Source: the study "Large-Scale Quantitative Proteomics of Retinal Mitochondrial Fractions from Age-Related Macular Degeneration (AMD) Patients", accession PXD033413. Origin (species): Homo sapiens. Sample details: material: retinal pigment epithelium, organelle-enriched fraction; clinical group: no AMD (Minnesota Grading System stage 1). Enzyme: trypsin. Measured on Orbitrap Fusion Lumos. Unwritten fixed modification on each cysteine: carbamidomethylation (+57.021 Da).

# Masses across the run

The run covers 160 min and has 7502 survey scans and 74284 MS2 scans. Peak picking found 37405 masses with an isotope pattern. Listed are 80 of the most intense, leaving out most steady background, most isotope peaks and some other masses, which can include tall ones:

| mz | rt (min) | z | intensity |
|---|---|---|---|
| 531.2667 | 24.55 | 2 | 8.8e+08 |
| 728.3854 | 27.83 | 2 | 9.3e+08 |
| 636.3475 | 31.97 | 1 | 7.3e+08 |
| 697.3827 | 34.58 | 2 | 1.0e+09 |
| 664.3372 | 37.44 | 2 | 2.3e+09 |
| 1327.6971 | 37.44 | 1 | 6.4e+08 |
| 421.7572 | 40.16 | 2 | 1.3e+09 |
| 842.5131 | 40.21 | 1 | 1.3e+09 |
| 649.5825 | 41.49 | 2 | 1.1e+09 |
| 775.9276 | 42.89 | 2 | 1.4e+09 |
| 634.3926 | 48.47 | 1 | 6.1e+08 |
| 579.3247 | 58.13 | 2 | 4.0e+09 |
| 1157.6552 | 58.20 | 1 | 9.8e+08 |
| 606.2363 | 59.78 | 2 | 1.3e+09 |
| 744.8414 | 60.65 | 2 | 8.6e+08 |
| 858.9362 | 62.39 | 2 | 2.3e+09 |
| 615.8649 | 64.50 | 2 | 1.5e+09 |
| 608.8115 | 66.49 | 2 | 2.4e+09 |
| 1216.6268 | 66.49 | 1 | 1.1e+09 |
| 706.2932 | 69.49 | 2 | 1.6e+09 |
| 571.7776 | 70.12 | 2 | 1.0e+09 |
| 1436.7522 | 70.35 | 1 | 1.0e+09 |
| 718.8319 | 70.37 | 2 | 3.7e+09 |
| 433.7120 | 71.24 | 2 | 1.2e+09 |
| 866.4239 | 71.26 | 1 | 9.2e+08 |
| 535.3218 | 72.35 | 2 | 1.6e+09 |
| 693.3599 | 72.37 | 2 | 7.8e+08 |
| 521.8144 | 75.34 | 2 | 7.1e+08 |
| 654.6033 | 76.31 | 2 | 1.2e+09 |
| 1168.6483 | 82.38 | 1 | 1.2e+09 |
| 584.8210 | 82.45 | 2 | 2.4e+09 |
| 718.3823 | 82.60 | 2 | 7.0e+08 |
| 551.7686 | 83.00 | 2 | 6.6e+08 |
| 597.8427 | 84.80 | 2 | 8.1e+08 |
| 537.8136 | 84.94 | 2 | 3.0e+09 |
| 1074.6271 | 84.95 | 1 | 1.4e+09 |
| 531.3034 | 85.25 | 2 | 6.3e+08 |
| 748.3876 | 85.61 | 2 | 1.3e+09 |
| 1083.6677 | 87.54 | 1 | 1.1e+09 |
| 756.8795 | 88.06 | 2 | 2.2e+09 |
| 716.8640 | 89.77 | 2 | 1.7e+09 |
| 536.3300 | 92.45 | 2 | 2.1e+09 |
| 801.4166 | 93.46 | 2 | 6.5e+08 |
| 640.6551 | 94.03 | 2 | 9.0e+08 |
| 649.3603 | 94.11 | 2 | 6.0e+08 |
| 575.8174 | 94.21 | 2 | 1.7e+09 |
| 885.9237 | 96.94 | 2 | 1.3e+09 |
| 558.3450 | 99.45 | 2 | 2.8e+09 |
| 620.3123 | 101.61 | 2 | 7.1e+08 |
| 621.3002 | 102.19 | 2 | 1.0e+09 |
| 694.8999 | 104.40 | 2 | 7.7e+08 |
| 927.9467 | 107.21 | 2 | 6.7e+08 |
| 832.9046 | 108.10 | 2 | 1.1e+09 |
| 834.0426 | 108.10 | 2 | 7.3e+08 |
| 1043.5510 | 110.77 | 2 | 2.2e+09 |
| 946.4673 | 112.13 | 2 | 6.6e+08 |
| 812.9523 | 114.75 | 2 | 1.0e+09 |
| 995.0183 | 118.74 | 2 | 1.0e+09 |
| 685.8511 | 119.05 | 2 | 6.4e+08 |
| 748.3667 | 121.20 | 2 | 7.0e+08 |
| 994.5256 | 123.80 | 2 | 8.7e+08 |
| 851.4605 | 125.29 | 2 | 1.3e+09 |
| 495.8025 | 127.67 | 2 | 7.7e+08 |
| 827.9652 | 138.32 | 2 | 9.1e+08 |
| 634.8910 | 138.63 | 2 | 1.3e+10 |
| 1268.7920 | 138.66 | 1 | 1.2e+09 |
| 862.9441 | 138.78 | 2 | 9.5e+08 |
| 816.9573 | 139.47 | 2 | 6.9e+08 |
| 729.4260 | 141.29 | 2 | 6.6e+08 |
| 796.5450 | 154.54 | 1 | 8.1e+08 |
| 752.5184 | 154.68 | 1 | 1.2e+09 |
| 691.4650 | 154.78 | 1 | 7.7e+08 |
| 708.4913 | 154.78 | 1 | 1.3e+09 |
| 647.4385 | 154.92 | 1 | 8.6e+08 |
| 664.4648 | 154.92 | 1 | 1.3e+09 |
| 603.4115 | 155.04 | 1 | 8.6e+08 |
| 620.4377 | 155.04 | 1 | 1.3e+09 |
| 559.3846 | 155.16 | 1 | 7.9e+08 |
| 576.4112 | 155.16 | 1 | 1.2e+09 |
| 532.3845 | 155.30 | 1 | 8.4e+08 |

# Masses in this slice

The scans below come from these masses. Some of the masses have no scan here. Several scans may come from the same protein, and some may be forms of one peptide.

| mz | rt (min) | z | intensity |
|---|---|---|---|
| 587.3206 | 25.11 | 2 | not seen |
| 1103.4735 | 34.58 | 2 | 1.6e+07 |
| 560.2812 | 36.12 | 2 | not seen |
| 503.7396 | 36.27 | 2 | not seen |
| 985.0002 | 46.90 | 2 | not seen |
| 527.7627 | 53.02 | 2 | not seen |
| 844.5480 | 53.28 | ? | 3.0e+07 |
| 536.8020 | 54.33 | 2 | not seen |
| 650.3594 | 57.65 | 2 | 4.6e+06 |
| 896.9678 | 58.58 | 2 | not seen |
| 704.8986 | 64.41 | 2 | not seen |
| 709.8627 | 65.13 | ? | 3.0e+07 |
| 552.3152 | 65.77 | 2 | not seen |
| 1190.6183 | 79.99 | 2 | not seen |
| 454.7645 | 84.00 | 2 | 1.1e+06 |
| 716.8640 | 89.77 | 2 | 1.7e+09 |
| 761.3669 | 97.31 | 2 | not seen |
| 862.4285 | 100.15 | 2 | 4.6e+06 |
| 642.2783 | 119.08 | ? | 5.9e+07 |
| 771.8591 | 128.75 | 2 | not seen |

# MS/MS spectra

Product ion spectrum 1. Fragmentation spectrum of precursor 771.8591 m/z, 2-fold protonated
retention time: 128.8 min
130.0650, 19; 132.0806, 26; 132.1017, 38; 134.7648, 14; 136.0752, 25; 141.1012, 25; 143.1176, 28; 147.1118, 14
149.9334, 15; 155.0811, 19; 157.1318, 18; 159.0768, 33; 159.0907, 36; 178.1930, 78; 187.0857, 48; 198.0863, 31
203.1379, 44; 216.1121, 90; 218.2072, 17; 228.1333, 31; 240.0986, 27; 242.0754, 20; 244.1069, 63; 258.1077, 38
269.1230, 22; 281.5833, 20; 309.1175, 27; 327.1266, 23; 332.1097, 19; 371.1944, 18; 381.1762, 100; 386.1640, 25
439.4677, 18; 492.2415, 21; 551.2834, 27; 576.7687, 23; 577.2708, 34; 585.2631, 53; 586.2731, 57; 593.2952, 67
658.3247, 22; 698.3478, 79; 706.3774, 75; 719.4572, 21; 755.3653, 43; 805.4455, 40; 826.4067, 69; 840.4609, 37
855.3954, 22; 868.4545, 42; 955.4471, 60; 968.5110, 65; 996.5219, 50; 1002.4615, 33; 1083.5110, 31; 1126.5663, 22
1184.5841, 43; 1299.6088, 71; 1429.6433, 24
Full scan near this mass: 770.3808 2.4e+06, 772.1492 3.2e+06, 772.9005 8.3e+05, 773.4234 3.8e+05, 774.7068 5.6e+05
Top hit: GWDDTYVLSDMLK, near certain
Source protein: eEF1A lysine and N-terminal methyltransferase (METTL13, Q8N6R0)
Fragment assignments:
130.0650, 19 [unassigned]; 132.0806, 26 [unassigned]; 132.1017, 38 [unassigned]; 134.7648, 14 [unassigned]; 136.0752, 25 [immonium Y]; 141.1012, 25 [unassigned]; 143.1176, 28 [unassigned]; 147.1118, 14 [y1+]
149.9334, 15 [unassigned]; 155.0811, 19 [unassigned]; 157.1318, 18 [unassigned]; 159.0768, 33 [unassigned]; 159.0907, 36 [immonium W]; 178.1930, 78 [unassigned]; 187.0857, 48 [unassigned]; 198.0863, 31 [unassigned]
203.1379, 44 [unassigned]; 216.1121, 90 [a2+]; 218.2072, 17 [unassigned]; 228.1333, 31 [unassigned]; 240.0986, 27 [unassigned]; 242.0754, 20 [unassigned]; 244.1069, 63 [b2+]; 258.1077, 38 [unassigned]
269.1230, 22 [unassigned]; 281.5833, 20 [unassigned]; 309.1175, 27 [unassigned]; 327.1266, 23 [unassigned]; 332.1097, 19 [DDT internal]; 371.1944, 18 [unassigned]; 381.1762, 100 [unassigned]; 386.1640, 25 [unassigned]
439.4677, 18 [unassigned]; 492.2415, 21 [unassigned]; 551.2834, 27 [unassigned]; 576.7687, 23 [unassigned]; 577.2708, 34 [unassigned]; 585.2631, 53 [unassigned]; 586.2731, 57 [unassigned]; 593.2952, 67 [y5+]
658.3247, 22 [unassigned]; 698.3478, 79 [unassigned]; 706.3774, 75 [y6+]; 719.4572, 21 [unassigned]; 755.3653, 43 [unassigned]; 805.4455, 40 [y7+]; 826.4067, 69 [unassigned]; 840.4609, 37 [unassigned]
855.3954, 22 [unassigned]; 868.4545, 42 [unassigned]; 955.4471, 60 [unassigned]; 968.5110, 65 [y8+]; 996.5219, 50 [unassigned]; 1002.4615, 33 [unassigned]; 1083.5110, 31 [unassigned]; 1126.5663, 22 [unassigned]
1184.5841, 43 [y10+]; 1299.6088, 71 [y11+]; 1429.6433, 24 [unassigned]

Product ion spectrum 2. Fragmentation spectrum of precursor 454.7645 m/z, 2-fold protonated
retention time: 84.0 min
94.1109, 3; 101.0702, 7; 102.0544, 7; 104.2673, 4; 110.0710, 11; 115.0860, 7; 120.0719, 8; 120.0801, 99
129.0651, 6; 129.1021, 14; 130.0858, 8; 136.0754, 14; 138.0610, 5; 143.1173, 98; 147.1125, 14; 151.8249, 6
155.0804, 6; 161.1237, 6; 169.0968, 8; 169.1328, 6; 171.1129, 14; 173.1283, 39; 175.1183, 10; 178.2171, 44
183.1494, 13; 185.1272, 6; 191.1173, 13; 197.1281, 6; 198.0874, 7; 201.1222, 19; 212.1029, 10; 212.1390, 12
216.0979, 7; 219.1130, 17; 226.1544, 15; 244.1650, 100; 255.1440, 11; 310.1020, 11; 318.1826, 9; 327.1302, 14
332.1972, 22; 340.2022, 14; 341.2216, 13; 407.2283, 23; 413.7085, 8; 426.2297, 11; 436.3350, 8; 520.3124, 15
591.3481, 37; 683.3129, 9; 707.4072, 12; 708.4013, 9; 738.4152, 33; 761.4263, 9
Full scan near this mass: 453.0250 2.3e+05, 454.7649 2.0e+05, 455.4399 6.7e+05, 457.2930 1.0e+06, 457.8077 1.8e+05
Top hit: GLFALYPK, near certain
Source protein: Serine/threonine-protein kinase TAO2 (TAOK2, Q9UL54)
Fragment assignments:
94.1109, 3 [unassigned]; 101.0702, 7 [unassigned]; 102.0544, 7 [unassigned]; 104.2673, 4 [unassigned]; 110.0710, 11 [unassigned]; 115.0860, 7 [unassigned]; 120.0719, 8 [unassigned]; 120.0801, 99 [immonium F]
129.0651, 6 [unassigned]; 129.1021, 14 [y1-H2O+]; 130.0858, 8 [y1-NH3+]; 136.0754, 14 [immonium Y]; 138.0610, 5 [unassigned]; 143.1173, 98 [a2+]; 147.1125, 14 [y1+]; 151.8249, 6 [unassigned]
155.0804, 6 [unassigned]; 161.1237, 6 [unassigned]; 169.0968, 8 [unassigned]; 169.1328, 6 [unassigned]; 171.1129, 14 [b2+]; 173.1283, 39 [unassigned]; 175.1183, 10 [unassigned]; 178.2171, 44 [unassigned]
183.1494, 13 [unassigned]; 185.1272, 6 [AL internal]; 191.1173, 13 [FA-CO internal]; 197.1281, 6 [unassigned]; 198.0874, 7 [unassigned]; 201.1222, 19 [unassigned]; 212.1029, 10 [unassigned]; 212.1390, 12 [unassigned]
216.0979, 7 [unassigned]; 219.1130, 17 [FA internal]; 226.1544, 15 [y2-H2O+]; 244.1650, 100 [y2+]; 255.1440, 11 [unassigned]; 310.1020, 11 [unassigned]; 318.1826, 9 [b3+]; 327.1302, 14 [unassigned]
332.1972, 22 [LFA internal]; 340.2022, 14 [unassigned]; 341.2216, 13 [unassigned]; 407.2283, 23 [y3+]; 413.7085, 8 [unassigned]; 426.2297, 11 [unassigned]; 436.3350, 8 [unassigned]; 520.3124, 15 [y4+]
591.3481, 37 [y5+]; 683.3129, 9 [unassigned]; 707.4072, 12 [unassigned]; 708.4013, 9 [unassigned]; 738.4152, 33 [y6+]; 761.4263, 9 [unassigned]

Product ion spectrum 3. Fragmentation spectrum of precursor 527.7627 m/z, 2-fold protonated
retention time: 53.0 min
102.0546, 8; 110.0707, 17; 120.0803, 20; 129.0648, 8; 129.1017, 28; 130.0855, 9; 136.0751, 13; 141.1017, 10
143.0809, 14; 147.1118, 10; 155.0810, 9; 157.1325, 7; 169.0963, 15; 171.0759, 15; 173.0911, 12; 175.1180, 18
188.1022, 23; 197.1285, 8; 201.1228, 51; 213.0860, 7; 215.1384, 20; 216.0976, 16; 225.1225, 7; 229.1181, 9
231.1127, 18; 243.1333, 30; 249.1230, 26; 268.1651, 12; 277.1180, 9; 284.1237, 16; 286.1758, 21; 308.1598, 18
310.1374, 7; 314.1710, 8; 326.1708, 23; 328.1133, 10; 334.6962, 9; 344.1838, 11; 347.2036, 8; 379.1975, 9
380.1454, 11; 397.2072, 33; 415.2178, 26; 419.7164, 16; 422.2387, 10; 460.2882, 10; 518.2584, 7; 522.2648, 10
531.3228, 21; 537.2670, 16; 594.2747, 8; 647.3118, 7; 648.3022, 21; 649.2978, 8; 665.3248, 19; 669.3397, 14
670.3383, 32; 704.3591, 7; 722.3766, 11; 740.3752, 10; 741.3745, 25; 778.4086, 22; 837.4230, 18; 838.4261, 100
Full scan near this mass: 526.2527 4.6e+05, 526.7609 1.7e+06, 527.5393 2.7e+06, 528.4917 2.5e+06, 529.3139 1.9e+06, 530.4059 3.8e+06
Top hit: EFIQDFQK, near certain
Source protein: GTPase-activating protein and VPS9 domain-containing protein 1 (GAPVD1, Q14C86)
Fragment assignments:
102.0546, 8 [a1+]; 110.0707, 17 [unassigned]; 120.0803, 20 [immonium F]; 129.0648, 8 [unassigned]; 129.1017, 28 [y1-H2O+]; 130.0855, 9 [y1-NH3+]; 136.0751, 13 [unassigned]; 141.1017, 10 [unassigned]
143.0809, 14 [unassigned]; 147.1118, 10 [y1+]; 155.0810, 9 [unassigned]; 157.1325, 7 [unassigned]; 169.0963, 15 [unassigned]; 171.0759, 15 [unassigned]; 173.0911, 12 [unassigned]; 175.1180, 18 [unassigned]
188.1022, 23 [unassigned]; 197.1285, 8 [unassigned]; 201.1228, 51 [unassigned]; 213.0860, 7 [unassigned]; 215.1384, 20 [unassigned]; 216.0976, 16 [unassigned]; 225.1225, 7 [unassigned]; 229.1181, 9 [unassigned]
231.1127, 18 [unassigned]; 243.1333, 30 [unassigned]; 249.1230, 26 [a2+]; 268.1651, 12 [unassigned]; 277.1180, 9 [b2+]; 284.1237, 16 [unassigned]; 286.1758, 21 [unassigned]; 308.1598, 18 [unassigned]
310.1374, 7 [unassigned]; 314.1710, 8 [unassigned]; 326.1708, 23 [unassigned]; 328.1133, 10 [unassigned]; 334.6962, 9 [unassigned]; 344.1838, 11 [unassigned]; 347.2036, 8 [unassigned]; 379.1975, 9 [unassigned]
380.1454, 11 [unassigned]; 397.2072, 33 [unassigned]; 415.2178, 26 [unassigned]; 419.7164, 16 [unassigned]; 422.2387, 10 [y3+]; 460.2882, 10 [unassigned]; 518.2584, 7 [b4+]; 522.2648, 10 [unassigned]
531.3228, 21 [unassigned]; 537.2670, 16 [y4+]; 594.2747, 8 [unassigned]; 647.3118, 7 [y5-H2O+]; 648.3022, 21 [y5-NH3+]; 649.2978, 8 [unassigned]; 665.3248, 19 [y5+]; 669.3397, 14 [unassigned]
670.3383, 32 [unassigned]; 704.3591, 7 [unassigned]; 722.3766, 11 [unassigned]; 740.3752, 10 [unassigned]; 741.3745, 25 [unassigned]; 778.4086, 22 [y6+]; 837.4230, 18 [unassigned]; 838.4261, 100 [unassigned]

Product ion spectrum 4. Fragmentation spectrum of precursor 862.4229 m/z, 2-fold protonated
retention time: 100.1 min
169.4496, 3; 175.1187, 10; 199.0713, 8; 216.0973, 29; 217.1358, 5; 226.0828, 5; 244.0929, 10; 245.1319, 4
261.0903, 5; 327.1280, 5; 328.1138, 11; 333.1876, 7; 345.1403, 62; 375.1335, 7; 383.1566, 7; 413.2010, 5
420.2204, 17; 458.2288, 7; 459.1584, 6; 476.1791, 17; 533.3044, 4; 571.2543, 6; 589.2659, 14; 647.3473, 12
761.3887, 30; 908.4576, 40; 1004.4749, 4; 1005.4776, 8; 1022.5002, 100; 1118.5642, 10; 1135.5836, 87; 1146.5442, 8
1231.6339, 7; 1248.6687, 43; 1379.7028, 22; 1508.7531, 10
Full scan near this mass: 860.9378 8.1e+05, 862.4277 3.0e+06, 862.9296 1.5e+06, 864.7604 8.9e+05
Top hit: TNEMLLNFNNLSSAR, near certain
Source protein: KxDL motif-containing protein 1 (KXD1, Q9BQD3)
Fragment assignments:
169.4496, 3 [unassigned]; 175.1187, 10 [y1+]; 199.0713, 8 [b2-NH3+]; 216.0973, 29 [b2+]; 217.1358, 5 [ML-CO internal]; 226.0828, 5 [NE-H2O internal]; 244.0929, 10 [NE internal]; 245.1319, 4 [ML internal]
261.0903, 5 [EM internal]; 327.1280, 5 [b3-H2O+]; 328.1138, 11 [b3-NH3+]; 333.1876, 7 [y3+]; 345.1403, 62 [b3+]; 375.1335, 7 [NEM internal]; 383.1566, 7 [unassigned]; 413.2010, 5 [unassigned]
420.2204, 17 [y4+]; 458.2288, 7 [unassigned]; 459.1584, 6 [b4-NH3+]; 476.1791, 17 [b4+]; 533.3044, 4 [y5+]; 571.2543, 6 [b5-H2O+]; 589.2659, 14 [b5+]; 647.3473, 12 [y6+]
761.3887, 30 [y7+]; 908.4576, 40 [y8+]; 1004.4749, 4 [unassigned]; 1005.4776, 8 [y9-NH3+]; 1022.5002, 100 [y9+]; 1118.5642, 10 [y10-NH3+]; 1135.5836, 87 [y10+]; 1146.5442, 8 [unassigned]
1231.6339, 7 [y11-NH3+]; 1248.6687, 43 [y11+]; 1379.7028, 22 [y12+]; 1508.7531, 10 [y13+]

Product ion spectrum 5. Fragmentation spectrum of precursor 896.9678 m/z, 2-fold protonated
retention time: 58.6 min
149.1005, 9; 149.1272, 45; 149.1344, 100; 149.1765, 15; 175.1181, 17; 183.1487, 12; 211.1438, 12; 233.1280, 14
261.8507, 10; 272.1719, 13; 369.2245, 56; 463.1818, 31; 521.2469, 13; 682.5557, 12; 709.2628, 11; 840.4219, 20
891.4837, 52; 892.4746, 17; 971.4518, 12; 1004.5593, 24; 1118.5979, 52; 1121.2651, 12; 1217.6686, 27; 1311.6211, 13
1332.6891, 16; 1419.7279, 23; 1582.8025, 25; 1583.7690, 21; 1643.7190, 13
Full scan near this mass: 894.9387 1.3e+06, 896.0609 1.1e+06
Top hit: IPYSDVNIGTGVAHPPR, near certain
Source protein: Endoplasmic reticulum mannosyl-oligosaccharide 1,2-alpha-mannosidase (MAN1B1, Q9UKM7)
Fragment assignments:
149.1005, 9 [unassigned]; 149.1272, 45 [unassigned]; 149.1344, 100 [unassigned]; 149.1765, 15 [unassigned]; 175.1181, 17 [y1+]; 183.1487, 12 [a2+]; 211.1438, 12 [b2+]; 233.1280, 14 [unassigned]
261.8507, 10 [unassigned]; 272.1719, 13 [y2+]; 369.2245, 56 [y3+]; 463.1818, 31 [PYSD internal]; 521.2469, 13 [unassigned]; 682.5557, 12 [unassigned]; 709.2628, 11 [unassigned]; 840.4219, 20 [y16++]
891.4837, 52 [y9+]; 892.4746, 17 [unassigned]; 971.4518, 12 [unassigned]; 1004.5593, 24 [y10+]; 1118.5979, 52 [y11+]; 1121.2651, 12 [unassigned]; 1217.6686, 27 [y12+]; 1311.6211, 13 [unassigned]
1332.6891, 16 [y13+]; 1419.7279, 23 [y14+]; 1582.8025, 25 [y15+]; 1583.7690, 21 [unassigned]; 1643.7190, 13 [unassigned]

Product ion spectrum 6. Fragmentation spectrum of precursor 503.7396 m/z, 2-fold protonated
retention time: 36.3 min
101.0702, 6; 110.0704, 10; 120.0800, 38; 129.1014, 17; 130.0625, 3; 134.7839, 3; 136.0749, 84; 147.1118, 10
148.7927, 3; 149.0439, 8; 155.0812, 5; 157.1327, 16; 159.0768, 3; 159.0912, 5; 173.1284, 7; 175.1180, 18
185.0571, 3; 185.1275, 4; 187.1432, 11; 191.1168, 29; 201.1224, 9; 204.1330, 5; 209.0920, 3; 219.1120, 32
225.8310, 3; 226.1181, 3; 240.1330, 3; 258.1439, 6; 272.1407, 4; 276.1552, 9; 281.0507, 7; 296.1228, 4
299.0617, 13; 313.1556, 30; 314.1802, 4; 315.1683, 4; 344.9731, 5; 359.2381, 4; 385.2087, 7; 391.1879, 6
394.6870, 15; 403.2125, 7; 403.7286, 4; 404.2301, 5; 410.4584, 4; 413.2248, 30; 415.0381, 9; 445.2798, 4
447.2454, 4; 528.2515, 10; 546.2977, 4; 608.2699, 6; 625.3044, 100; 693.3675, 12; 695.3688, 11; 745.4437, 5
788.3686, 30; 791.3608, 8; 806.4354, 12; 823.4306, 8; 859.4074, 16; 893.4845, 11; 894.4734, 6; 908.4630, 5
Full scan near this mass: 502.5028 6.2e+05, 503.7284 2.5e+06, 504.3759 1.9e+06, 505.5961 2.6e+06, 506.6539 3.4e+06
Top hit: FAYPDTHR, near certain
Source protein: Catalase (CAT, P04040)
Fragment assignments:
101.0702, 6 [unassigned]; 110.0704, 10 [immonium H]; 120.0800, 38 [immonium F]; 129.1014, 17 [unassigned]; 130.0625, 3 [unassigned]; 134.7839, 3 [unassigned]; 136.0749, 84 [immonium Y]; 147.1118, 10 [unassigned]
148.7927, 3 [unassigned]; 149.0439, 8 [unassigned]; 155.0812, 5 [unassigned]; 157.1327, 16 [unassigned]; 159.0768, 3 [unassigned]; 159.0912, 5 [unassigned]; 173.1284, 7 [unassigned]; 175.1180, 18 [y1+]
185.0571, 3 [unassigned]; 185.1275, 4 [unassigned]; 187.1432, 11 [unassigned]; 191.1168, 29 [a2+]; 201.1224, 9 [unassigned]; 204.1330, 5 [unassigned]; 209.0920, 3 [unassigned]; 219.1120, 32 [b2+]
225.8310, 3 [unassigned]; 226.1181, 3 [unassigned]; 240.1330, 3 [unassigned]; 258.1439, 6 [unassigned]; 272.1407, 4 [unassigned]; 276.1552, 9 [unassigned]; 281.0507, 7 [unassigned]; 296.1228, 4 [unassigned]
299.0617, 13 [unassigned]; 313.1556, 30 [y5++]; 314.1802, 4 [unassigned]; 315.1683, 4 [unassigned]; 344.9731, 5 [unassigned]; 359.2381, 4 [unassigned]; 385.2087, 7 [unassigned]; 391.1879, 6 [unassigned]
394.6870, 15 [y6++]; 403.2125, 7 [unassigned]; 403.7286, 4 [unassigned]; 404.2301, 5 [unassigned]; 410.4584, 4 [unassigned]; 413.2248, 30 [y3+]; 415.0381, 9 [unassigned]; 445.2798, 4 [unassigned]
447.2454, 4 [unassigned]; 528.2515, 10 [y4+]; 546.2977, 4 [unassigned]; 608.2699, 6 [unassigned]; 625.3044, 100 [y5+]; 693.3675, 12 [unassigned]; 695.3688, 11 [unassigned]; 745.4437, 5 [unassigned]
788.3686, 30 [y6+]; 791.3608, 8 [unassigned]; 806.4354, 12 [unassigned]; 823.4306, 8 [unassigned]; 859.4074, 16 [y7+]; 893.4845, 11 [unassigned]; 894.4734, 6 [unassigned]; 908.4630, 5 [unassigned]

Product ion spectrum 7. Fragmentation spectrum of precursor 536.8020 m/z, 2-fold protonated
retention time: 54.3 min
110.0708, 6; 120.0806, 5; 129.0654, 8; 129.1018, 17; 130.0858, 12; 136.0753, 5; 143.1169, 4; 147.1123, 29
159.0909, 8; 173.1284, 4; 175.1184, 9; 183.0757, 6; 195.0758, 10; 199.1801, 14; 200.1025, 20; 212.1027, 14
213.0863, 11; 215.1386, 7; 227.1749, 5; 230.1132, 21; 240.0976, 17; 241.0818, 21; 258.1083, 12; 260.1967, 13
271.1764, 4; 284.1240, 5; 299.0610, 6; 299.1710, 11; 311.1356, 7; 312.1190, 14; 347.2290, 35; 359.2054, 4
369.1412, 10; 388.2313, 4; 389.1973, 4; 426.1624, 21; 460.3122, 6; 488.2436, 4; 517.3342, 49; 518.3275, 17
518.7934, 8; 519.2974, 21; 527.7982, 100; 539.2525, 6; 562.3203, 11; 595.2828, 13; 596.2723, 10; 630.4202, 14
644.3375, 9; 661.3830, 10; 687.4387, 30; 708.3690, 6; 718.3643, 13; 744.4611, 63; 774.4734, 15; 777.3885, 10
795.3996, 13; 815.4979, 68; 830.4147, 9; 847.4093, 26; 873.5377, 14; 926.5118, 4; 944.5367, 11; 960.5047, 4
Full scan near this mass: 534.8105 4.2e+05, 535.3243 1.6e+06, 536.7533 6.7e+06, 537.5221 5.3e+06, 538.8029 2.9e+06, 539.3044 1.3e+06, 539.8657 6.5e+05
Top hit: QEAGGLGISIK, near certain
Source protein: Beta-2-syntrophin (SNTB2, Q13425)
Fragment assignments:
110.0708, 6 [unassigned]; 120.0806, 5 [unassigned]; 129.0654, 8 [AG internal]; 129.1018, 17 [y1-H2O+]; 130.0858, 12 [y1-NH3+]; 136.0753, 5 [unassigned]; 143.1169, 4 [unassigned]; 147.1123, 29 [y1+]
159.0909, 8 [unassigned]; 173.1284, 4 [unassigned]; 175.1184, 9 [unassigned]; 183.0757, 6 [unassigned]; 195.0758, 10 [unassigned]; 199.1801, 14 [unassigned]; 200.1025, 20 [unassigned]; 212.1027, 14 [unassigned]
213.0863, 11 [unassigned]; 215.1386, 7 [unassigned]; 227.1749, 5 [unassigned]; 230.1132, 21 [a2+]; 240.0976, 17 [b2-H2O+]; 241.0818, 21 [b2-NH3+]; 258.1083, 12 [b2+]; 260.1967, 13 [y2+]
271.1764, 4 [unassigned]; 284.1240, 5 [unassigned]; 299.0610, 6 [unassigned]; 299.1710, 11 [AGGL internal]; 311.1356, 7 [b3-H2O+]; 312.1190, 14 [b3-NH3+]; 347.2290, 35 [y3+]; 359.2054, 4 [unassigned]
369.1412, 10 [b4-NH3+]; 388.2313, 4 [unassigned]; 389.1973, 4 [unassigned]; 426.1624, 21 [b5-NH3+]; 460.3122, 6 [y4+]; 488.2436, 4 [unassigned]; 517.3342, 49 [y5+]; 518.3275, 17 [unassigned]
518.7934, 8 [unassigned]; 519.2974, 21 [unassigned]; 527.7982, 100 [parent-H2O++]; 539.2525, 6 [unassigned]; 562.3203, 11 [unassigned]; 595.2828, 13 [b7-H2O+]; 596.2723, 10 [b7-NH3+]; 630.4202, 14 [y6+]
644.3375, 9 [unassigned]; 661.3830, 10 [unassigned]; 687.4387, 30 [y7+]; 708.3690, 6 [b8-H2O+]; 718.3643, 13 [unassigned]; 744.4611, 63 [y8+]; 774.4734, 15 [unassigned]; 777.3885, 10 [unassigned]
795.3996, 13 [b9-H2O+]; 815.4979, 68 [y9+]; 830.4147, 9 [unassigned]; 847.4093, 26 [unassigned]; 873.5377, 14 [unassigned]; 926.5118, 4 [unassigned]; 944.5367, 11 [y10+]; 960.5047, 4 [unassigned]

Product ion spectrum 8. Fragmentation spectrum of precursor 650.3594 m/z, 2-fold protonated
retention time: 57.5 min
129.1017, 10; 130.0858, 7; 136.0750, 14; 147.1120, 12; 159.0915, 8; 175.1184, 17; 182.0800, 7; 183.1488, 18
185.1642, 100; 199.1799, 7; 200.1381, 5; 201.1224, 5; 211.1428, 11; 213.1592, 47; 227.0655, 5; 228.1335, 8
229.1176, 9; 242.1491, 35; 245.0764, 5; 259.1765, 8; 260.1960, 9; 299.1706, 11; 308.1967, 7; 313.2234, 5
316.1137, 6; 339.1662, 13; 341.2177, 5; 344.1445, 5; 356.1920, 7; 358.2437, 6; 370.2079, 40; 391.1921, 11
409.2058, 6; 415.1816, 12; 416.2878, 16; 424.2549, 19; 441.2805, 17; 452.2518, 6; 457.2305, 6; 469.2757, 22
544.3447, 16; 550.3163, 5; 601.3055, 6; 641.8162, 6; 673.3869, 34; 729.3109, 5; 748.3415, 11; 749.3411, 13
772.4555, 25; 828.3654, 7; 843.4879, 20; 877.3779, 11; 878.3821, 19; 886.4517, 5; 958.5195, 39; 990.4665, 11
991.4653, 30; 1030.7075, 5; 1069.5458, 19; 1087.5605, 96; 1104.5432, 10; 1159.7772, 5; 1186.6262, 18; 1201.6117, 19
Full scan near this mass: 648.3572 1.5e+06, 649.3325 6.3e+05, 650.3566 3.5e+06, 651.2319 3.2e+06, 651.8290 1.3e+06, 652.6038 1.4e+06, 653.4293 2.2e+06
Top hit: IVEDAVEQGVLK, near certain
Source protein: D-glutamate cyclase, mitochondrial (DGLUCY, Q7Z3D6)
Fragment assignments:
129.1017, 10 [y1-H2O+]; 130.0858, 7 [y1-NH3+]; 136.0750, 14 [unassigned]; 147.1120, 12 [y1+]; 159.0915, 8 [unassigned]; 175.1184, 17 [unassigned]; 182.0800, 7 [unassigned]; 183.1488, 18 [unassigned]
185.1642, 100 [a2+]; 199.1799, 7 [unassigned]; 200.1381, 5 [unassigned]; 201.1224, 5 [VE-CO internal]; 211.1428, 11 [unassigned]; 213.1592, 47 [b2+]; 227.0655, 5 [ED-H2O internal]; 228.1335, 8 [unassigned]
229.1176, 9 [VE internal]; 242.1491, 35 [unassigned]; 245.0764, 5 [ED internal]; 259.1765, 8 [unassigned]; 260.1960, 9 [y2+]; 299.1706, 11 [unassigned]; 308.1967, 7 [unassigned]; 313.2234, 5 [unassigned]
316.1137, 6 [EDA internal]; 339.1662, 13 [unassigned]; 341.2177, 5 [unassigned]; 344.1445, 5 [VED internal]; 356.1920, 7 [unassigned]; 358.2437, 6 [unassigned]; 370.2079, 40 [unassigned]; 391.1921, 11 [unassigned]
409.2058, 6 [unassigned]; 415.1816, 12 [VEDA internal]; 416.2878, 16 [y4+]; 424.2549, 19 [unassigned]; 441.2805, 17 [unassigned]; 452.2518, 6 [unassigned]; 457.2305, 6 [b4+]; 469.2757, 22 [unassigned]
544.3447, 16 [y5+]; 550.3163, 5 [unassigned]; 601.3055, 6 [unassigned]; 641.8162, 6 [unassigned]; 673.3869, 34 [y6+]; 729.3109, 5 [unassigned]; 748.3415, 11 [unassigned]; 749.3411, 13 [unassigned]
772.4555, 25 [y7+]; 828.3654, 7 [unassigned]; 843.4879, 20 [y8+]; 877.3779, 11 [unassigned]; 878.3821, 19 [unassigned]; 886.4517, 5 [unassigned]; 958.5195, 39 [y9+]; 990.4665, 11 [unassigned]
991.4653, 30 [unassigned]; 1030.7075, 5 [unassigned]; 1069.5458, 19 [y10-H2O+]; 1087.5605, 96 [y10+]; 1104.5432, 10 [unassigned]; 1159.7772, 5 [unassigned]; 1186.6262, 18 [y11+]; 1201.6117, 19 [unassigned]

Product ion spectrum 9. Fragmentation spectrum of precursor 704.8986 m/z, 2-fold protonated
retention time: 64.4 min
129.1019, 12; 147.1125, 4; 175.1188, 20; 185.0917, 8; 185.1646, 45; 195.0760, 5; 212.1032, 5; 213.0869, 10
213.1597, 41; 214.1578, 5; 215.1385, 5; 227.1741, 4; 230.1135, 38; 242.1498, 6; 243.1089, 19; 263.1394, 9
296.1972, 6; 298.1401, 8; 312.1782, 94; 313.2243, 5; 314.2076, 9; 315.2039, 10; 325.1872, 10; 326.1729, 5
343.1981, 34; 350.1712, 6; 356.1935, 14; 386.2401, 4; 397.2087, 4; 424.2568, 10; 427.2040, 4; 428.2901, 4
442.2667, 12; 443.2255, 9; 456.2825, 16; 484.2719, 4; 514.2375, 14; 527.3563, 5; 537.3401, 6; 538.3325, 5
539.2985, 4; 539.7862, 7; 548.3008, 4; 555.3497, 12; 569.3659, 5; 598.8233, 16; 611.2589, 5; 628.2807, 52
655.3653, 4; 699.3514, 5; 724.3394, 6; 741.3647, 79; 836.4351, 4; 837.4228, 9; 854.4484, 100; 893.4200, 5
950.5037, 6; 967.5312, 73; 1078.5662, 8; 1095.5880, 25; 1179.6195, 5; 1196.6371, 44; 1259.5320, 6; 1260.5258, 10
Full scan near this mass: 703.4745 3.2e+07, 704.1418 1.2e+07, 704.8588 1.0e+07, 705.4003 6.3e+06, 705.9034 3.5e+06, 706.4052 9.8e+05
Top hit: VLTQLLLNSDHR, near certain
Source protein: Protein odr-4 homolog (ODR4, Q5SWX8)
Fragment assignments:
129.1019, 12 [unassigned]; 147.1125, 4 [unassigned]; 175.1188, 20 [y1+]; 185.0917, 8 [unassigned]; 185.1646, 45 [a2+]; 195.0760, 5 [unassigned]; 212.1032, 5 [TQ-H2O internal]; 213.0869, 10 [unassigned]
213.1597, 41 [b2+]; 214.1578, 5 [unassigned]; 215.1385, 5 [LT internal]; 227.1741, 4 [LL internal]; 230.1135, 38 [TQ internal]; 242.1498, 6 [QL internal]; 243.1089, 19 [unassigned]; 263.1394, 9 [unassigned]
296.1972, 6 [b3-H2O+]; 298.1401, 8 [unassigned]; 312.1782, 94 [y2+]; 313.2243, 5 [unassigned]; 314.2076, 9 [b3+]; 315.2039, 10 [unassigned]; 325.1872, 10 [LTQ-H2O internal]; 326.1729, 5 [unassigned]
343.1981, 34 [LTQ internal]; 350.1712, 6 [unassigned]; 356.1935, 14 [unassigned]; 386.2401, 4 [unassigned]; 397.2087, 4 [unassigned]; 424.2568, 10 [b4-H2O+]; 427.2040, 4 [y3+]; 428.2901, 4 [unassigned]
442.2667, 12 [b4+]; 443.2255, 9 [unassigned]; 456.2825, 16 [LTQL internal]; 484.2719, 4 [y8++]; 514.2375, 14 [y4+]; 527.3563, 5 [a5+]; 537.3401, 6 [b5-H2O+]; 538.3325, 5 [unassigned]
539.2985, 4 [y9-H2O++]; 539.7862, 7 [y9-NH3++]; 548.3008, 4 [y9++]; 555.3497, 12 [b5+]; 569.3659, 5 [unassigned]; 598.8233, 16 [y10++]; 611.2589, 5 [y5-NH3+]; 628.2807, 52 [y5+]
655.3653, 4 [y11++]; 699.3514, 5 [unassigned]; 724.3394, 6 [y6-NH3+]; 741.3647, 79 [y6+]; 836.4351, 4 [y7-H2O+]; 837.4228, 9 [y7-NH3+]; 854.4484, 100 [y7+]; 893.4200, 5 [unassigned]
950.5037, 6 [y8-NH3+]; 967.5312, 73 [y8+]; 1078.5662, 8 [y9-NH3+]; 1095.5880, 25 [y9+]; 1179.6195, 5 [y10-NH3+]; 1196.6371, 44 [y10+]; 1259.5320, 6 [unassigned]; 1260.5258, 10 [unassigned]

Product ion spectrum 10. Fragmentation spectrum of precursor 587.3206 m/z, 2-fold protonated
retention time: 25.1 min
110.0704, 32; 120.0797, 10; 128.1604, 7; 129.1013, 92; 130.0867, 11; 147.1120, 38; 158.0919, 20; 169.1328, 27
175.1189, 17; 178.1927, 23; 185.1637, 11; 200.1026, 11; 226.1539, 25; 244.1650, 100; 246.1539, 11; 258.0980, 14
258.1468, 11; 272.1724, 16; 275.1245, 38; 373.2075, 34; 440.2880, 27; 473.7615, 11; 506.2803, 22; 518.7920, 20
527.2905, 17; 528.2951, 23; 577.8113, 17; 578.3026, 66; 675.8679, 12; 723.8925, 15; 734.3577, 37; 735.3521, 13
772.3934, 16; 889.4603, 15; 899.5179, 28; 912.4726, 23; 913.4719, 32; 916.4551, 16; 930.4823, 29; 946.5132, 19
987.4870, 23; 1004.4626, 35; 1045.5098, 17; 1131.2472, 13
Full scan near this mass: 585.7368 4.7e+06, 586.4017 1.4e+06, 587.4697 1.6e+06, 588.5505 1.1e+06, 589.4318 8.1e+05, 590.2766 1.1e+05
Top hit: HHTSSAIPVPK, near certain
Source protein: UV radiation resistance-associated gene protein (UVRAG, Q9P2Y5)
Fragment assignments:
110.0704, 32 [immonium H]; 120.0797, 10 [unassigned]; 128.1604, 7 [unassigned]; 129.1013, 92 [y1-H2O+]; 130.0867, 11 [y1-NH3+]; 147.1120, 38 [y1+]; 158.0919, 20 [unassigned]; 169.1328, 27 [unassigned]
175.1189, 17 [unassigned]; 178.1927, 23 [unassigned]; 185.1637, 11 [unassigned]; 200.1026, 11 [unassigned]; 226.1539, 25 [y2-H2O+]; 244.1650, 100 [y2+]; 246.1539, 11 [unassigned]; 258.0980, 14 [unassigned]
258.1468, 11 [unassigned]; 272.1724, 16 [unassigned]; 275.1245, 38 [b2+]; 373.2075, 34 [unassigned]; 440.2880, 27 [y4+]; 473.7615, 11 [unassigned]; 506.2803, 22 [unassigned]; 518.7920, 20 [y10++]
527.2905, 17 [unassigned]; 528.2951, 23 [unassigned]; 577.8113, 17 [unassigned]; 578.3026, 66 [unassigned]; 675.8679, 12 [unassigned]; 723.8925, 15 [unassigned]; 734.3577, 37 [b7+]; 735.3521, 13 [unassigned]
772.3934, 16 [unassigned]; 889.4603, 15 [unassigned]; 899.5179, 28 [y9+]; 912.4726, 23 [b9-H2O+]; 913.4719, 32 [unassigned]; 916.4551, 16 [unassigned]; 930.4823, 29 [b9+]; 946.5132, 19 [unassigned]
987.4870, 23 [unassigned]; 1004.4626, 35 [unassigned]; 1045.5098, 17 [unassigned]; 1131.2472, 13 [unassigned]

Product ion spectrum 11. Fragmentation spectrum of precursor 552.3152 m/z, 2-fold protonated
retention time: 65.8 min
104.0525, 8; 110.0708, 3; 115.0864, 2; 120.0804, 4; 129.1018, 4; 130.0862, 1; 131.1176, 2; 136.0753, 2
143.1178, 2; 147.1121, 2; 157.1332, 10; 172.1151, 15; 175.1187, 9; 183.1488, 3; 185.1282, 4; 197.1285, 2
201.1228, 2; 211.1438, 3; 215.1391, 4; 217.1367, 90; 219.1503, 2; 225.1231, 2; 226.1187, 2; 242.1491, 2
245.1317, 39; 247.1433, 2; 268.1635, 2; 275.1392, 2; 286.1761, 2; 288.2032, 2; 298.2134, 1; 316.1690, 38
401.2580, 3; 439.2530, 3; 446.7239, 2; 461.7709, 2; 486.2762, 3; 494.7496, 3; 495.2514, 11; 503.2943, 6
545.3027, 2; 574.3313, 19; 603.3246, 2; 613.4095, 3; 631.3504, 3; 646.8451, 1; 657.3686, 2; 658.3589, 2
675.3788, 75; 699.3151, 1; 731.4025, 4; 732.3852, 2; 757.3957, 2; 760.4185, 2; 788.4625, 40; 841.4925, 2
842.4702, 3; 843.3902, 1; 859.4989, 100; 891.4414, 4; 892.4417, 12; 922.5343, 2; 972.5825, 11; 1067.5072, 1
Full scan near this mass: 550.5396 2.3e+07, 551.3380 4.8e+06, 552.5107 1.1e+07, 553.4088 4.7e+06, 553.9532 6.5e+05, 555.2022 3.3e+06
Top hit: MLAITANTLR, near certain
Source protein: Dynamin-like GTPase OPA1, mitochondrial (OPA1, O60313)
Fragment assignments:
104.0525, 8 [immonium M]; 110.0708, 3 [unassigned]; 115.0864, 2 [unassigned]; 120.0804, 4 [unassigned]; 129.1018, 4 [unassigned]; 130.0862, 1 [unassigned]; 131.1176, 2 [unassigned]; 136.0753, 2 [unassigned]
143.1178, 2 [unassigned]; 147.1121, 2 [unassigned]; 157.1332, 10 [LA-CO internal]; 172.1151, 15 [unassigned]; 175.1187, 9 [y1+]; 183.1488, 3 [unassigned]; 185.1282, 4 [LA internal]; 197.1285, 2 [IT-H2O internal]
201.1228, 2 [unassigned]; 211.1438, 3 [unassigned]; 215.1391, 4 [IT internal]; 217.1367, 90 [a2+]; 219.1503, 2 [unassigned]; 225.1231, 2 [unassigned]; 226.1187, 2 [unassigned]; 242.1491, 2 [unassigned]
245.1317, 39 [b2+]; 247.1433, 2 [unassigned]; 268.1635, 2 [AIT-H2O internal]; 275.1392, 2 [unassigned]; 286.1761, 2 [AIT internal]; 288.2032, 2 [y2+]; 298.2134, 1 [LAI internal]; 316.1690, 38 [b3+]
401.2580, 3 [unassigned]; 439.2530, 3 [unassigned]; 446.7239, 2 [unassigned]; 461.7709, 2 [unassigned]; 486.2762, 3 [unassigned]; 494.7496, 3 [unassigned]; 495.2514, 11 [unassigned]; 503.2943, 6 [y4+]
545.3027, 2 [unassigned]; 574.3313, 19 [y5+]; 603.3246, 2 [unassigned]; 613.4095, 3 [unassigned]; 631.3504, 3 [unassigned]; 646.8451, 1 [unassigned]; 657.3686, 2 [y6-H2O+]; 658.3589, 2 [unassigned]
675.3788, 75 [y6+]; 699.3151, 1 [unassigned]; 731.4025, 4 [unassigned]; 732.3852, 2 [unassigned]; 757.3957, 2 [unassigned]; 760.4185, 2 [unassigned]; 788.4625, 40 [y7+]; 841.4925, 2 [y8-H2O+]
842.4702, 3 [y8-NH3+]; 843.3902, 1 [unassigned]; 859.4989, 100 [y8+]; 891.4414, 4 [unassigned]; 892.4417, 12 [unassigned]; 922.5343, 2 [unassigned]; 972.5825, 11 [y9+]; 1067.5072, 1 [unassigned]

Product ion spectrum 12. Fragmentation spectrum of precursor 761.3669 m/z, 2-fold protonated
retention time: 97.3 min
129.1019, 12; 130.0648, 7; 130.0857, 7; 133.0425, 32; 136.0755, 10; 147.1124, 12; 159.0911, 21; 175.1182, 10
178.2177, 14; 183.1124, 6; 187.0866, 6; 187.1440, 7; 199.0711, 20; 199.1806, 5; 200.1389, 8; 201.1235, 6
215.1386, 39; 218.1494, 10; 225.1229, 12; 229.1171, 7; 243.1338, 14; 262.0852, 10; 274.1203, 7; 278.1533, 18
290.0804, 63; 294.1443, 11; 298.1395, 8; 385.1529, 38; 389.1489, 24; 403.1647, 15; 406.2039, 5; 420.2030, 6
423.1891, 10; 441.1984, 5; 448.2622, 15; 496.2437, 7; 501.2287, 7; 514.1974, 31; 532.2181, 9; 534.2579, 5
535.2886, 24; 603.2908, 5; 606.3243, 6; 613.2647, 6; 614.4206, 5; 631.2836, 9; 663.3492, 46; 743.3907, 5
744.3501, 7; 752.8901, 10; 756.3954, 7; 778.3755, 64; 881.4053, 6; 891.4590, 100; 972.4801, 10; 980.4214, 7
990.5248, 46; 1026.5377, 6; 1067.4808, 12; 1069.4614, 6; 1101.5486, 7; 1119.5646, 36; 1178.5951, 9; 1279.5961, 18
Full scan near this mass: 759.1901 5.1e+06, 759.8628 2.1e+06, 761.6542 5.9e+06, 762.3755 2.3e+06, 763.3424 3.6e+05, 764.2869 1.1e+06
Top hit: ELCEVLDGASGLMK, near certain
Source protein: 1-phosphatidylinositol 4,5-bisphosphate phosphodiesterase epsilon-1 (PLCE1, Q9P212)
Fragment assignments:
129.1019, 12 [y1-H2O+]; 130.0648, 7 [unassigned]; 130.0857, 7 [y1-NH3+]; 133.0425, 32 [immonium C(cam)]; 136.0755, 10 [unassigned]; 147.1124, 12 [y1+]; 159.0911, 21 [unassigned]; 175.1182, 10 [unassigned]
178.2177, 14 [unassigned]; 183.1124, 6 [unassigned]; 187.0866, 6 [unassigned]; 187.1440, 7 [unassigned]; 199.0711, 20 [unassigned]; 199.1806, 5 [unassigned]; 200.1389, 8 [unassigned]; 201.1235, 6 [EV-CO internal]
215.1386, 39 [a2+]; 218.1494, 10 [unassigned]; 225.1229, 12 [b2-H2O+]; 229.1171, 7 [EV internal]; 243.1338, 14 [b2+]; 262.0852, 10 [CE-CO internal]; 274.1203, 7 [LC internal]; 278.1533, 18 [y2+]
290.0804, 63 [CE internal]; 294.1443, 11 [unassigned]; 298.1395, 8 [unassigned]; 385.1529, 38 [b3-H2O+]; 389.1489, 24 [CEV internal]; 403.1647, 15 [b3+]; 406.2039, 5 [unassigned]; 420.2030, 6 [unassigned]
423.1891, 10 [unassigned]; 441.1984, 5 [unassigned]; 448.2622, 15 [y4+]; 496.2437, 7 [unassigned]; 501.2287, 7 [unassigned]; 514.1974, 31 [b4-H2O+]; 532.2181, 9 [unassigned]; 534.2579, 5 [unassigned]
535.2886, 24 [y5+]; 603.2908, 5 [unassigned]; 606.3243, 6 [y6+]; 613.2647, 6 [b5-H2O+]; 614.4206, 5 [unassigned]; 631.2836, 9 [b5+]; 663.3492, 46 [y7+]; 743.3907, 5 [unassigned]
744.3501, 7 [b6+]; 752.8901, 10 [unassigned]; 756.3954, 7 [unassigned]; 778.3755, 64 [y8+]; 881.4053, 6 [unassigned]; 891.4590, 100 [y9+]; 972.4801, 10 [unassigned]; 980.4214, 7 [unassigned]
990.5248, 46 [y10+]; 1026.5377, 6 [unassigned]; 1067.4808, 12 [unassigned]; 1069.4614, 6 [unassigned]; 1101.5486, 7 [y11-H2O+]; 1119.5646, 36 [y11+]; 1178.5951, 9 [unassigned]; 1279.5961, 18 [y12+]

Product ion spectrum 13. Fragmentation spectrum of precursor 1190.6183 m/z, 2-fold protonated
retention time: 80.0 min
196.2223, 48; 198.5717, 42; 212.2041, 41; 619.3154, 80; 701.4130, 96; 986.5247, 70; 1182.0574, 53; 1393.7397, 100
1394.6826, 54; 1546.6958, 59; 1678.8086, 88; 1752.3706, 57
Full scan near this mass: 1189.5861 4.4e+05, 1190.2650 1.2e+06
Top hit: FNQNVNLRPPAQPSDQLVWR via the M+1 peak, toss-up
Source protein: 85/88 kDa calcium-independent phospholipase A2 (PLA2G6, O60733), if the peptide is right
Fragment assignments:
196.2223, 48 [unassigned]; 198.5717, 42 [unassigned]; 212.2041, 41 [unassigned]; 619.3154, 80 [unassigned]; 701.4130, 96 [y5+]; 986.5247, 70 [b8+]; 1182.0574, 53 [unassigned]; 1393.7397, 100 [y12+]
1394.6826, 54 [unassigned]; 1546.6958, 59 [unassigned]; 1678.8086, 88 [b15+]; 1752.3706, 57 [unassigned]

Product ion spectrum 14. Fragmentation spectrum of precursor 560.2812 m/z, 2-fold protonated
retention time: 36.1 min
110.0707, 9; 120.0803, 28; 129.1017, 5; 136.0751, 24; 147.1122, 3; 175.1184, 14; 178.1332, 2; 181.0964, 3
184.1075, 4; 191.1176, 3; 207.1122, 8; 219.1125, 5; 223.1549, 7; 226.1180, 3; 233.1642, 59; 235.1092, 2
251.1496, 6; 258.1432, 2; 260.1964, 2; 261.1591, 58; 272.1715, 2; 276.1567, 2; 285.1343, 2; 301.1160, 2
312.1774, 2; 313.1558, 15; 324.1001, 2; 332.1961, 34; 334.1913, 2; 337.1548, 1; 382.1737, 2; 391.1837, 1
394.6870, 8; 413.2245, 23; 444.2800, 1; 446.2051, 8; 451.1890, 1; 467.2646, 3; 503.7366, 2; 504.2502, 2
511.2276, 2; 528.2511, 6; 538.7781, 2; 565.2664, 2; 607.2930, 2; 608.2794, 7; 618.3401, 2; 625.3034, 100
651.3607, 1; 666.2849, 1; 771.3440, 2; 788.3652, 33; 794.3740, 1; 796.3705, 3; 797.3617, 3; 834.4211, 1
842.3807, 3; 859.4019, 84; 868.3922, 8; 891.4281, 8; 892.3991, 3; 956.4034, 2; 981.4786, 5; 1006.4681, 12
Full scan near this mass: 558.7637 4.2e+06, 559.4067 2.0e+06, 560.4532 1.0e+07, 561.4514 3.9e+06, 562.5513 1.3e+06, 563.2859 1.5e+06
Compared with scan 6, this peptide measures about 113.08 Da heavier. Shared peaks include scan 6's y1+, y3+, y4+, y5+, y5++, y6+, y6++ and y7+. Moved by the same mass: scan 6's b2+ to 332.1961 (b3+ here).
Top hit: LFAYPDTHR, near certain
Source protein: Catalase (CAT, P04040)
Fragment assignments:
110.0707, 9 [immonium H]; 120.0803, 28 [immonium F]; 129.1017, 5 [unassigned]; 136.0751, 24 [immonium Y]; 147.1122, 3 [unassigned]; 175.1184, 14 [y1+]; 178.1332, 2 [unassigned]; 181.0964, 3 [unassigned]
184.1075, 4 [unassigned]; 191.1176, 3 [FA-CO internal]; 207.1122, 8 [AY-CO internal]; 219.1125, 5 [FA internal]; 223.1549, 7 [unassigned]; 226.1180, 3 [unassigned]; 233.1642, 59 [a2+]; 235.1092, 2 [AY internal]
251.1496, 6 [unassigned]; 258.1432, 2 [unassigned]; 260.1964, 2 [unassigned]; 261.1591, 58 [b2+]; 272.1715, 2 [unassigned]; 276.1567, 2 [unassigned]; 285.1343, 2 [unassigned]; 301.1160, 2 [unassigned]
312.1774, 2 [y2+]; 313.1558, 15 [y5++]; 324.1001, 2 [unassigned]; 332.1961, 34 [b3+]; 334.1913, 2 [unassigned]; 337.1548, 1 [unassigned]; 382.1737, 2 [FAY internal]; 391.1837, 1 [unassigned]
394.6870, 8 [y6++]; 413.2245, 23 [y3+]; 444.2800, 1 [unassigned]; 446.2051, 8 [unassigned]; 451.1890, 1 [PDTH internal]; 467.2646, 3 [unassigned]; 503.7366, 2 [y8++]; 504.2502, 2 [unassigned]
511.2276, 2 [y4-NH3+]; 528.2511, 6 [y4+]; 538.7781, 2 [unassigned]; 565.2664, 2 [unassigned]; 607.2930, 2 [y5-H2O+]; 608.2794, 7 [y5-NH3+]; 618.3401, 2 [unassigned]; 625.3034, 100 [y5+]
651.3607, 1 [unassigned]; 666.2849, 1 [unassigned]; 771.3440, 2 [y6-NH3+]; 788.3652, 33 [y6+]; 794.3740, 1 [unassigned]; 796.3705, 3 [unassigned]; 797.3617, 3 [unassigned]; 834.4211, 1 [unassigned]
842.3807, 3 [y7-NH3+]; 859.4019, 84 [y7+]; 868.3922, 8 [unassigned]; 891.4281, 8 [unassigned]; 892.3991, 3 [unassigned]; 956.4034, 2 [unassigned]; 981.4786, 5 [unassigned]; 1006.4681, 12 [y8+]

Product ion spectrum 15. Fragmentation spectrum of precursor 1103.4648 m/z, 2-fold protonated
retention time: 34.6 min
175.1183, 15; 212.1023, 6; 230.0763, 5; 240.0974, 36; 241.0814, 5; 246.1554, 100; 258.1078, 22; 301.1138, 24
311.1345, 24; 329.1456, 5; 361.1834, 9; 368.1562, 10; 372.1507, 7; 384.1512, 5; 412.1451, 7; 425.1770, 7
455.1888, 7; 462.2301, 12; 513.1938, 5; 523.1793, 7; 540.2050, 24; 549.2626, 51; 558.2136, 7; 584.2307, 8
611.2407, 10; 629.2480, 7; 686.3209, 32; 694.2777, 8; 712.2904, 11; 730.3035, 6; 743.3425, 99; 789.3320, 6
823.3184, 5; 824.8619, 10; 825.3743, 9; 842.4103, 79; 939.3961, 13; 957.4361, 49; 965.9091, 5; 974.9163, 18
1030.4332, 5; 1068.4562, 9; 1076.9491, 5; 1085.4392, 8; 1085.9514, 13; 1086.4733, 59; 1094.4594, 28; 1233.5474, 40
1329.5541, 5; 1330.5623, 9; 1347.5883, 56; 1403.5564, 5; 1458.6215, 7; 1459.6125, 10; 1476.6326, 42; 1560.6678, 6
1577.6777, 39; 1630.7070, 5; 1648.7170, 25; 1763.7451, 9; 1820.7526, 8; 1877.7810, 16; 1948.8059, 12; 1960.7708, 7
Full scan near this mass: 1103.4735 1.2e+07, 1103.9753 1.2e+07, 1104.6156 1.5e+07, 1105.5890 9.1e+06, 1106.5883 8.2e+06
Top hit: EQAGGDATENFEDVGHSTDAR, near certain
Source protein: Cytochrome b5 (CYB5A, P00167)
Fragment assignments:
175.1183, 15 [y1+]; 212.1023, 6 [unassigned]; 230.0763, 5 [GGD internal]; 240.0974, 36 [b2-H2O+]; 241.0814, 5 [b2-NH3+]; 246.1554, 100 [y2+]; 258.1078, 22 [b2+]; 301.1138, 24 [AGGD internal]
311.1345, 24 [b3-H2O+]; 329.1456, 5 [b3+]; 361.1834, 9 [y3+]; 368.1562, 10 [b4-H2O+]; 372.1507, 7 [unassigned]; 384.1512, 5 [unassigned]; 412.1451, 7 [unassigned]; 425.1770, 7 [b5-H2O+]
455.1888, 7 [unassigned]; 462.2301, 12 [y4+]; 513.1938, 5 [unassigned]; 523.1793, 7 [unassigned]; 540.2050, 24 [b6-H2O+]; 549.2626, 51 [y5+]; 558.2136, 7 [b6+]; 584.2307, 8 [unassigned]
611.2407, 10 [b7-H2O+]; 629.2480, 7 [b7+]; 686.3209, 32 [y6+]; 694.2777, 8 [unassigned]; 712.2904, 11 [b8-H2O+]; 730.3035, 6 [b8+]; 743.3425, 99 [y7+]; 789.3320, 6 [unassigned]
823.3184, 5 [unassigned]; 824.8619, 10 [y15++]; 825.3743, 9 [unassigned]; 842.4103, 79 [y8+]; 939.3961, 13 [y18++]; 957.4361, 49 [y9+]; 965.9091, 5 [y19-H2O++]; 974.9163, 18 [y19++]
1030.4332, 5 [y20-NH3++]; 1068.4562, 9 [unassigned]; 1076.9491, 5 [unassigned]; 1085.4392, 8 [unassigned]; 1085.9514, 13 [unassigned]; 1086.4733, 59 [y10+]; 1094.4594, 28 [parent-H2O++]; 1233.5474, 40 [y11+]
1329.5541, 5 [unassigned]; 1330.5623, 9 [y12-NH3+]; 1347.5883, 56 [y12+]; 1403.5564, 5 [unassigned]; 1458.6215, 7 [y13-H2O+]; 1459.6125, 10 [y13-NH3+]; 1476.6326, 42 [y13+]; 1560.6678, 6 [unassigned]
1577.6777, 39 [y14+]; 1630.7070, 5 [y15-H2O+]; 1648.7170, 25 [y15+]; 1763.7451, 9 [y16+]; 1820.7526, 8 [y17+]; 1877.7810, 16 [y18+]; 1948.8059, 12 [y19+]; 1960.7708, 7 [b19+]

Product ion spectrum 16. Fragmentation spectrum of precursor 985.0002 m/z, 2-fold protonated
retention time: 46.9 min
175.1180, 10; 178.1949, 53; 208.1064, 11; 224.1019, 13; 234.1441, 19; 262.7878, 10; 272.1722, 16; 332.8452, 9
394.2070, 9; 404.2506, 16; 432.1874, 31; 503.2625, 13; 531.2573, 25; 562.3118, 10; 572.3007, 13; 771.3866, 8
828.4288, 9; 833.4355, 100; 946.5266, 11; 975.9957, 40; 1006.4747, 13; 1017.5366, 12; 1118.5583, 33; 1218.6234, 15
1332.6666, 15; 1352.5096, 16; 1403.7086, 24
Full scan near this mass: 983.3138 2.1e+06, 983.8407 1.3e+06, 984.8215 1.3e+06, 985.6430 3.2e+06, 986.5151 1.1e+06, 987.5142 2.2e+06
Top hit: QPGPSVANSNALPSSSAGISK, very likely
Source protein: 1-phosphatidylinositol 4,5-bisphosphate phosphodiesterase epsilon-1 (PLCE1, Q9P212)
Fragment assignments:
175.1180, 10 [unassigned]; 178.1949, 53 [unassigned]; 208.1064, 11 [b2-H2O+]; 224.1019, 13 [unassigned]; 234.1441, 19 [y2+]; 262.7878, 10 [unassigned]; 272.1722, 16 [unassigned]; 332.8452, 9 [unassigned]
394.2070, 9 [unassigned]; 404.2506, 16 [y4+]; 432.1874, 31 [unassigned]; 503.2625, 13 [unassigned]; 531.2573, 25 [unassigned]; 562.3118, 10 [y6+]; 572.3007, 13 [unassigned]; 771.3866, 8 [unassigned]
828.4288, 9 [unassigned]; 833.4355, 100 [y9+]; 946.5266, 11 [y10+]; 975.9957, 40 [parent-H2O++]; 1006.4747, 13 [b11-NH3+]; 1017.5366, 12 [unassigned]; 1118.5583, 33 [b12-H2O+]; 1218.6234, 15 [y13+]
1332.6666, 15 [y14+]; 1352.5096, 16 [unassigned]; 1403.7086, 24 [y15+]

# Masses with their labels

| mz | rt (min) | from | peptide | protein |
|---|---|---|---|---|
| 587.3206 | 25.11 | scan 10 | HHTSSAIPVPK | UVRAG |
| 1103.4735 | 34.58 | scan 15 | EQAGGDATENFEDVGHSTDAR | CYB5A |
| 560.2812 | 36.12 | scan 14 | LFAYPDTHR | CAT |
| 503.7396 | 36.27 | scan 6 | FAYPDTHR | CAT |
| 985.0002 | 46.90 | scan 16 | QPGPSVANSNALPSSSAGISK | PLCE1 |
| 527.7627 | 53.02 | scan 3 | EFIQDFQK | GAPVD1 |
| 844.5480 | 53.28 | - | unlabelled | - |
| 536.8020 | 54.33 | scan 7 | QEAGGLGISIK | SNTB2 |
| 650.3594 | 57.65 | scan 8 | IVEDAVEQGVLK | DGLUCY |
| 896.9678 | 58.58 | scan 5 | IPYSDVNIGTGVAHPPR | MAN1B1 |
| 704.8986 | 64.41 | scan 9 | VLTQLLLNSDHR | ODR4 |
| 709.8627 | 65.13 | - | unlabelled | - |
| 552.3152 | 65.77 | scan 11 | MLAITANTLR | OPA1 |
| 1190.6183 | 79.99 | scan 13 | FNQNVNLRPPAQPSDQLVWR via the M+1 peak (uncertain) | PLA2G6, if the peptide is right |
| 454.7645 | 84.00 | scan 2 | GLFALYPK | TAOK2 |
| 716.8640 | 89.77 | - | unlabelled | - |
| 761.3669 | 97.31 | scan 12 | ELCEVLDGASGLMK | PLCE1 |
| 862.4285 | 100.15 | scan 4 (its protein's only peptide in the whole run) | TNEMLLNFNNLSSAR | KXD1 (rests on one peptide) |
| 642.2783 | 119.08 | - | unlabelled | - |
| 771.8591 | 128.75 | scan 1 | GWDDTYVLSDMLK | METTL13 |

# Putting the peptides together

- Scans 6 and 14: 2 peptides of Catalase (CAT, P04040). These scans cover residues 355-363 of its 527 residues.
- Scans 12 and 16: 2 peptides of 1-phosphatidylinositol 4,5-bisphosphate phosphodiesterase epsilon-1 (PLCE1, Q9P212). These scans cover residues 500-520 and 712-725 of its 2302 residues.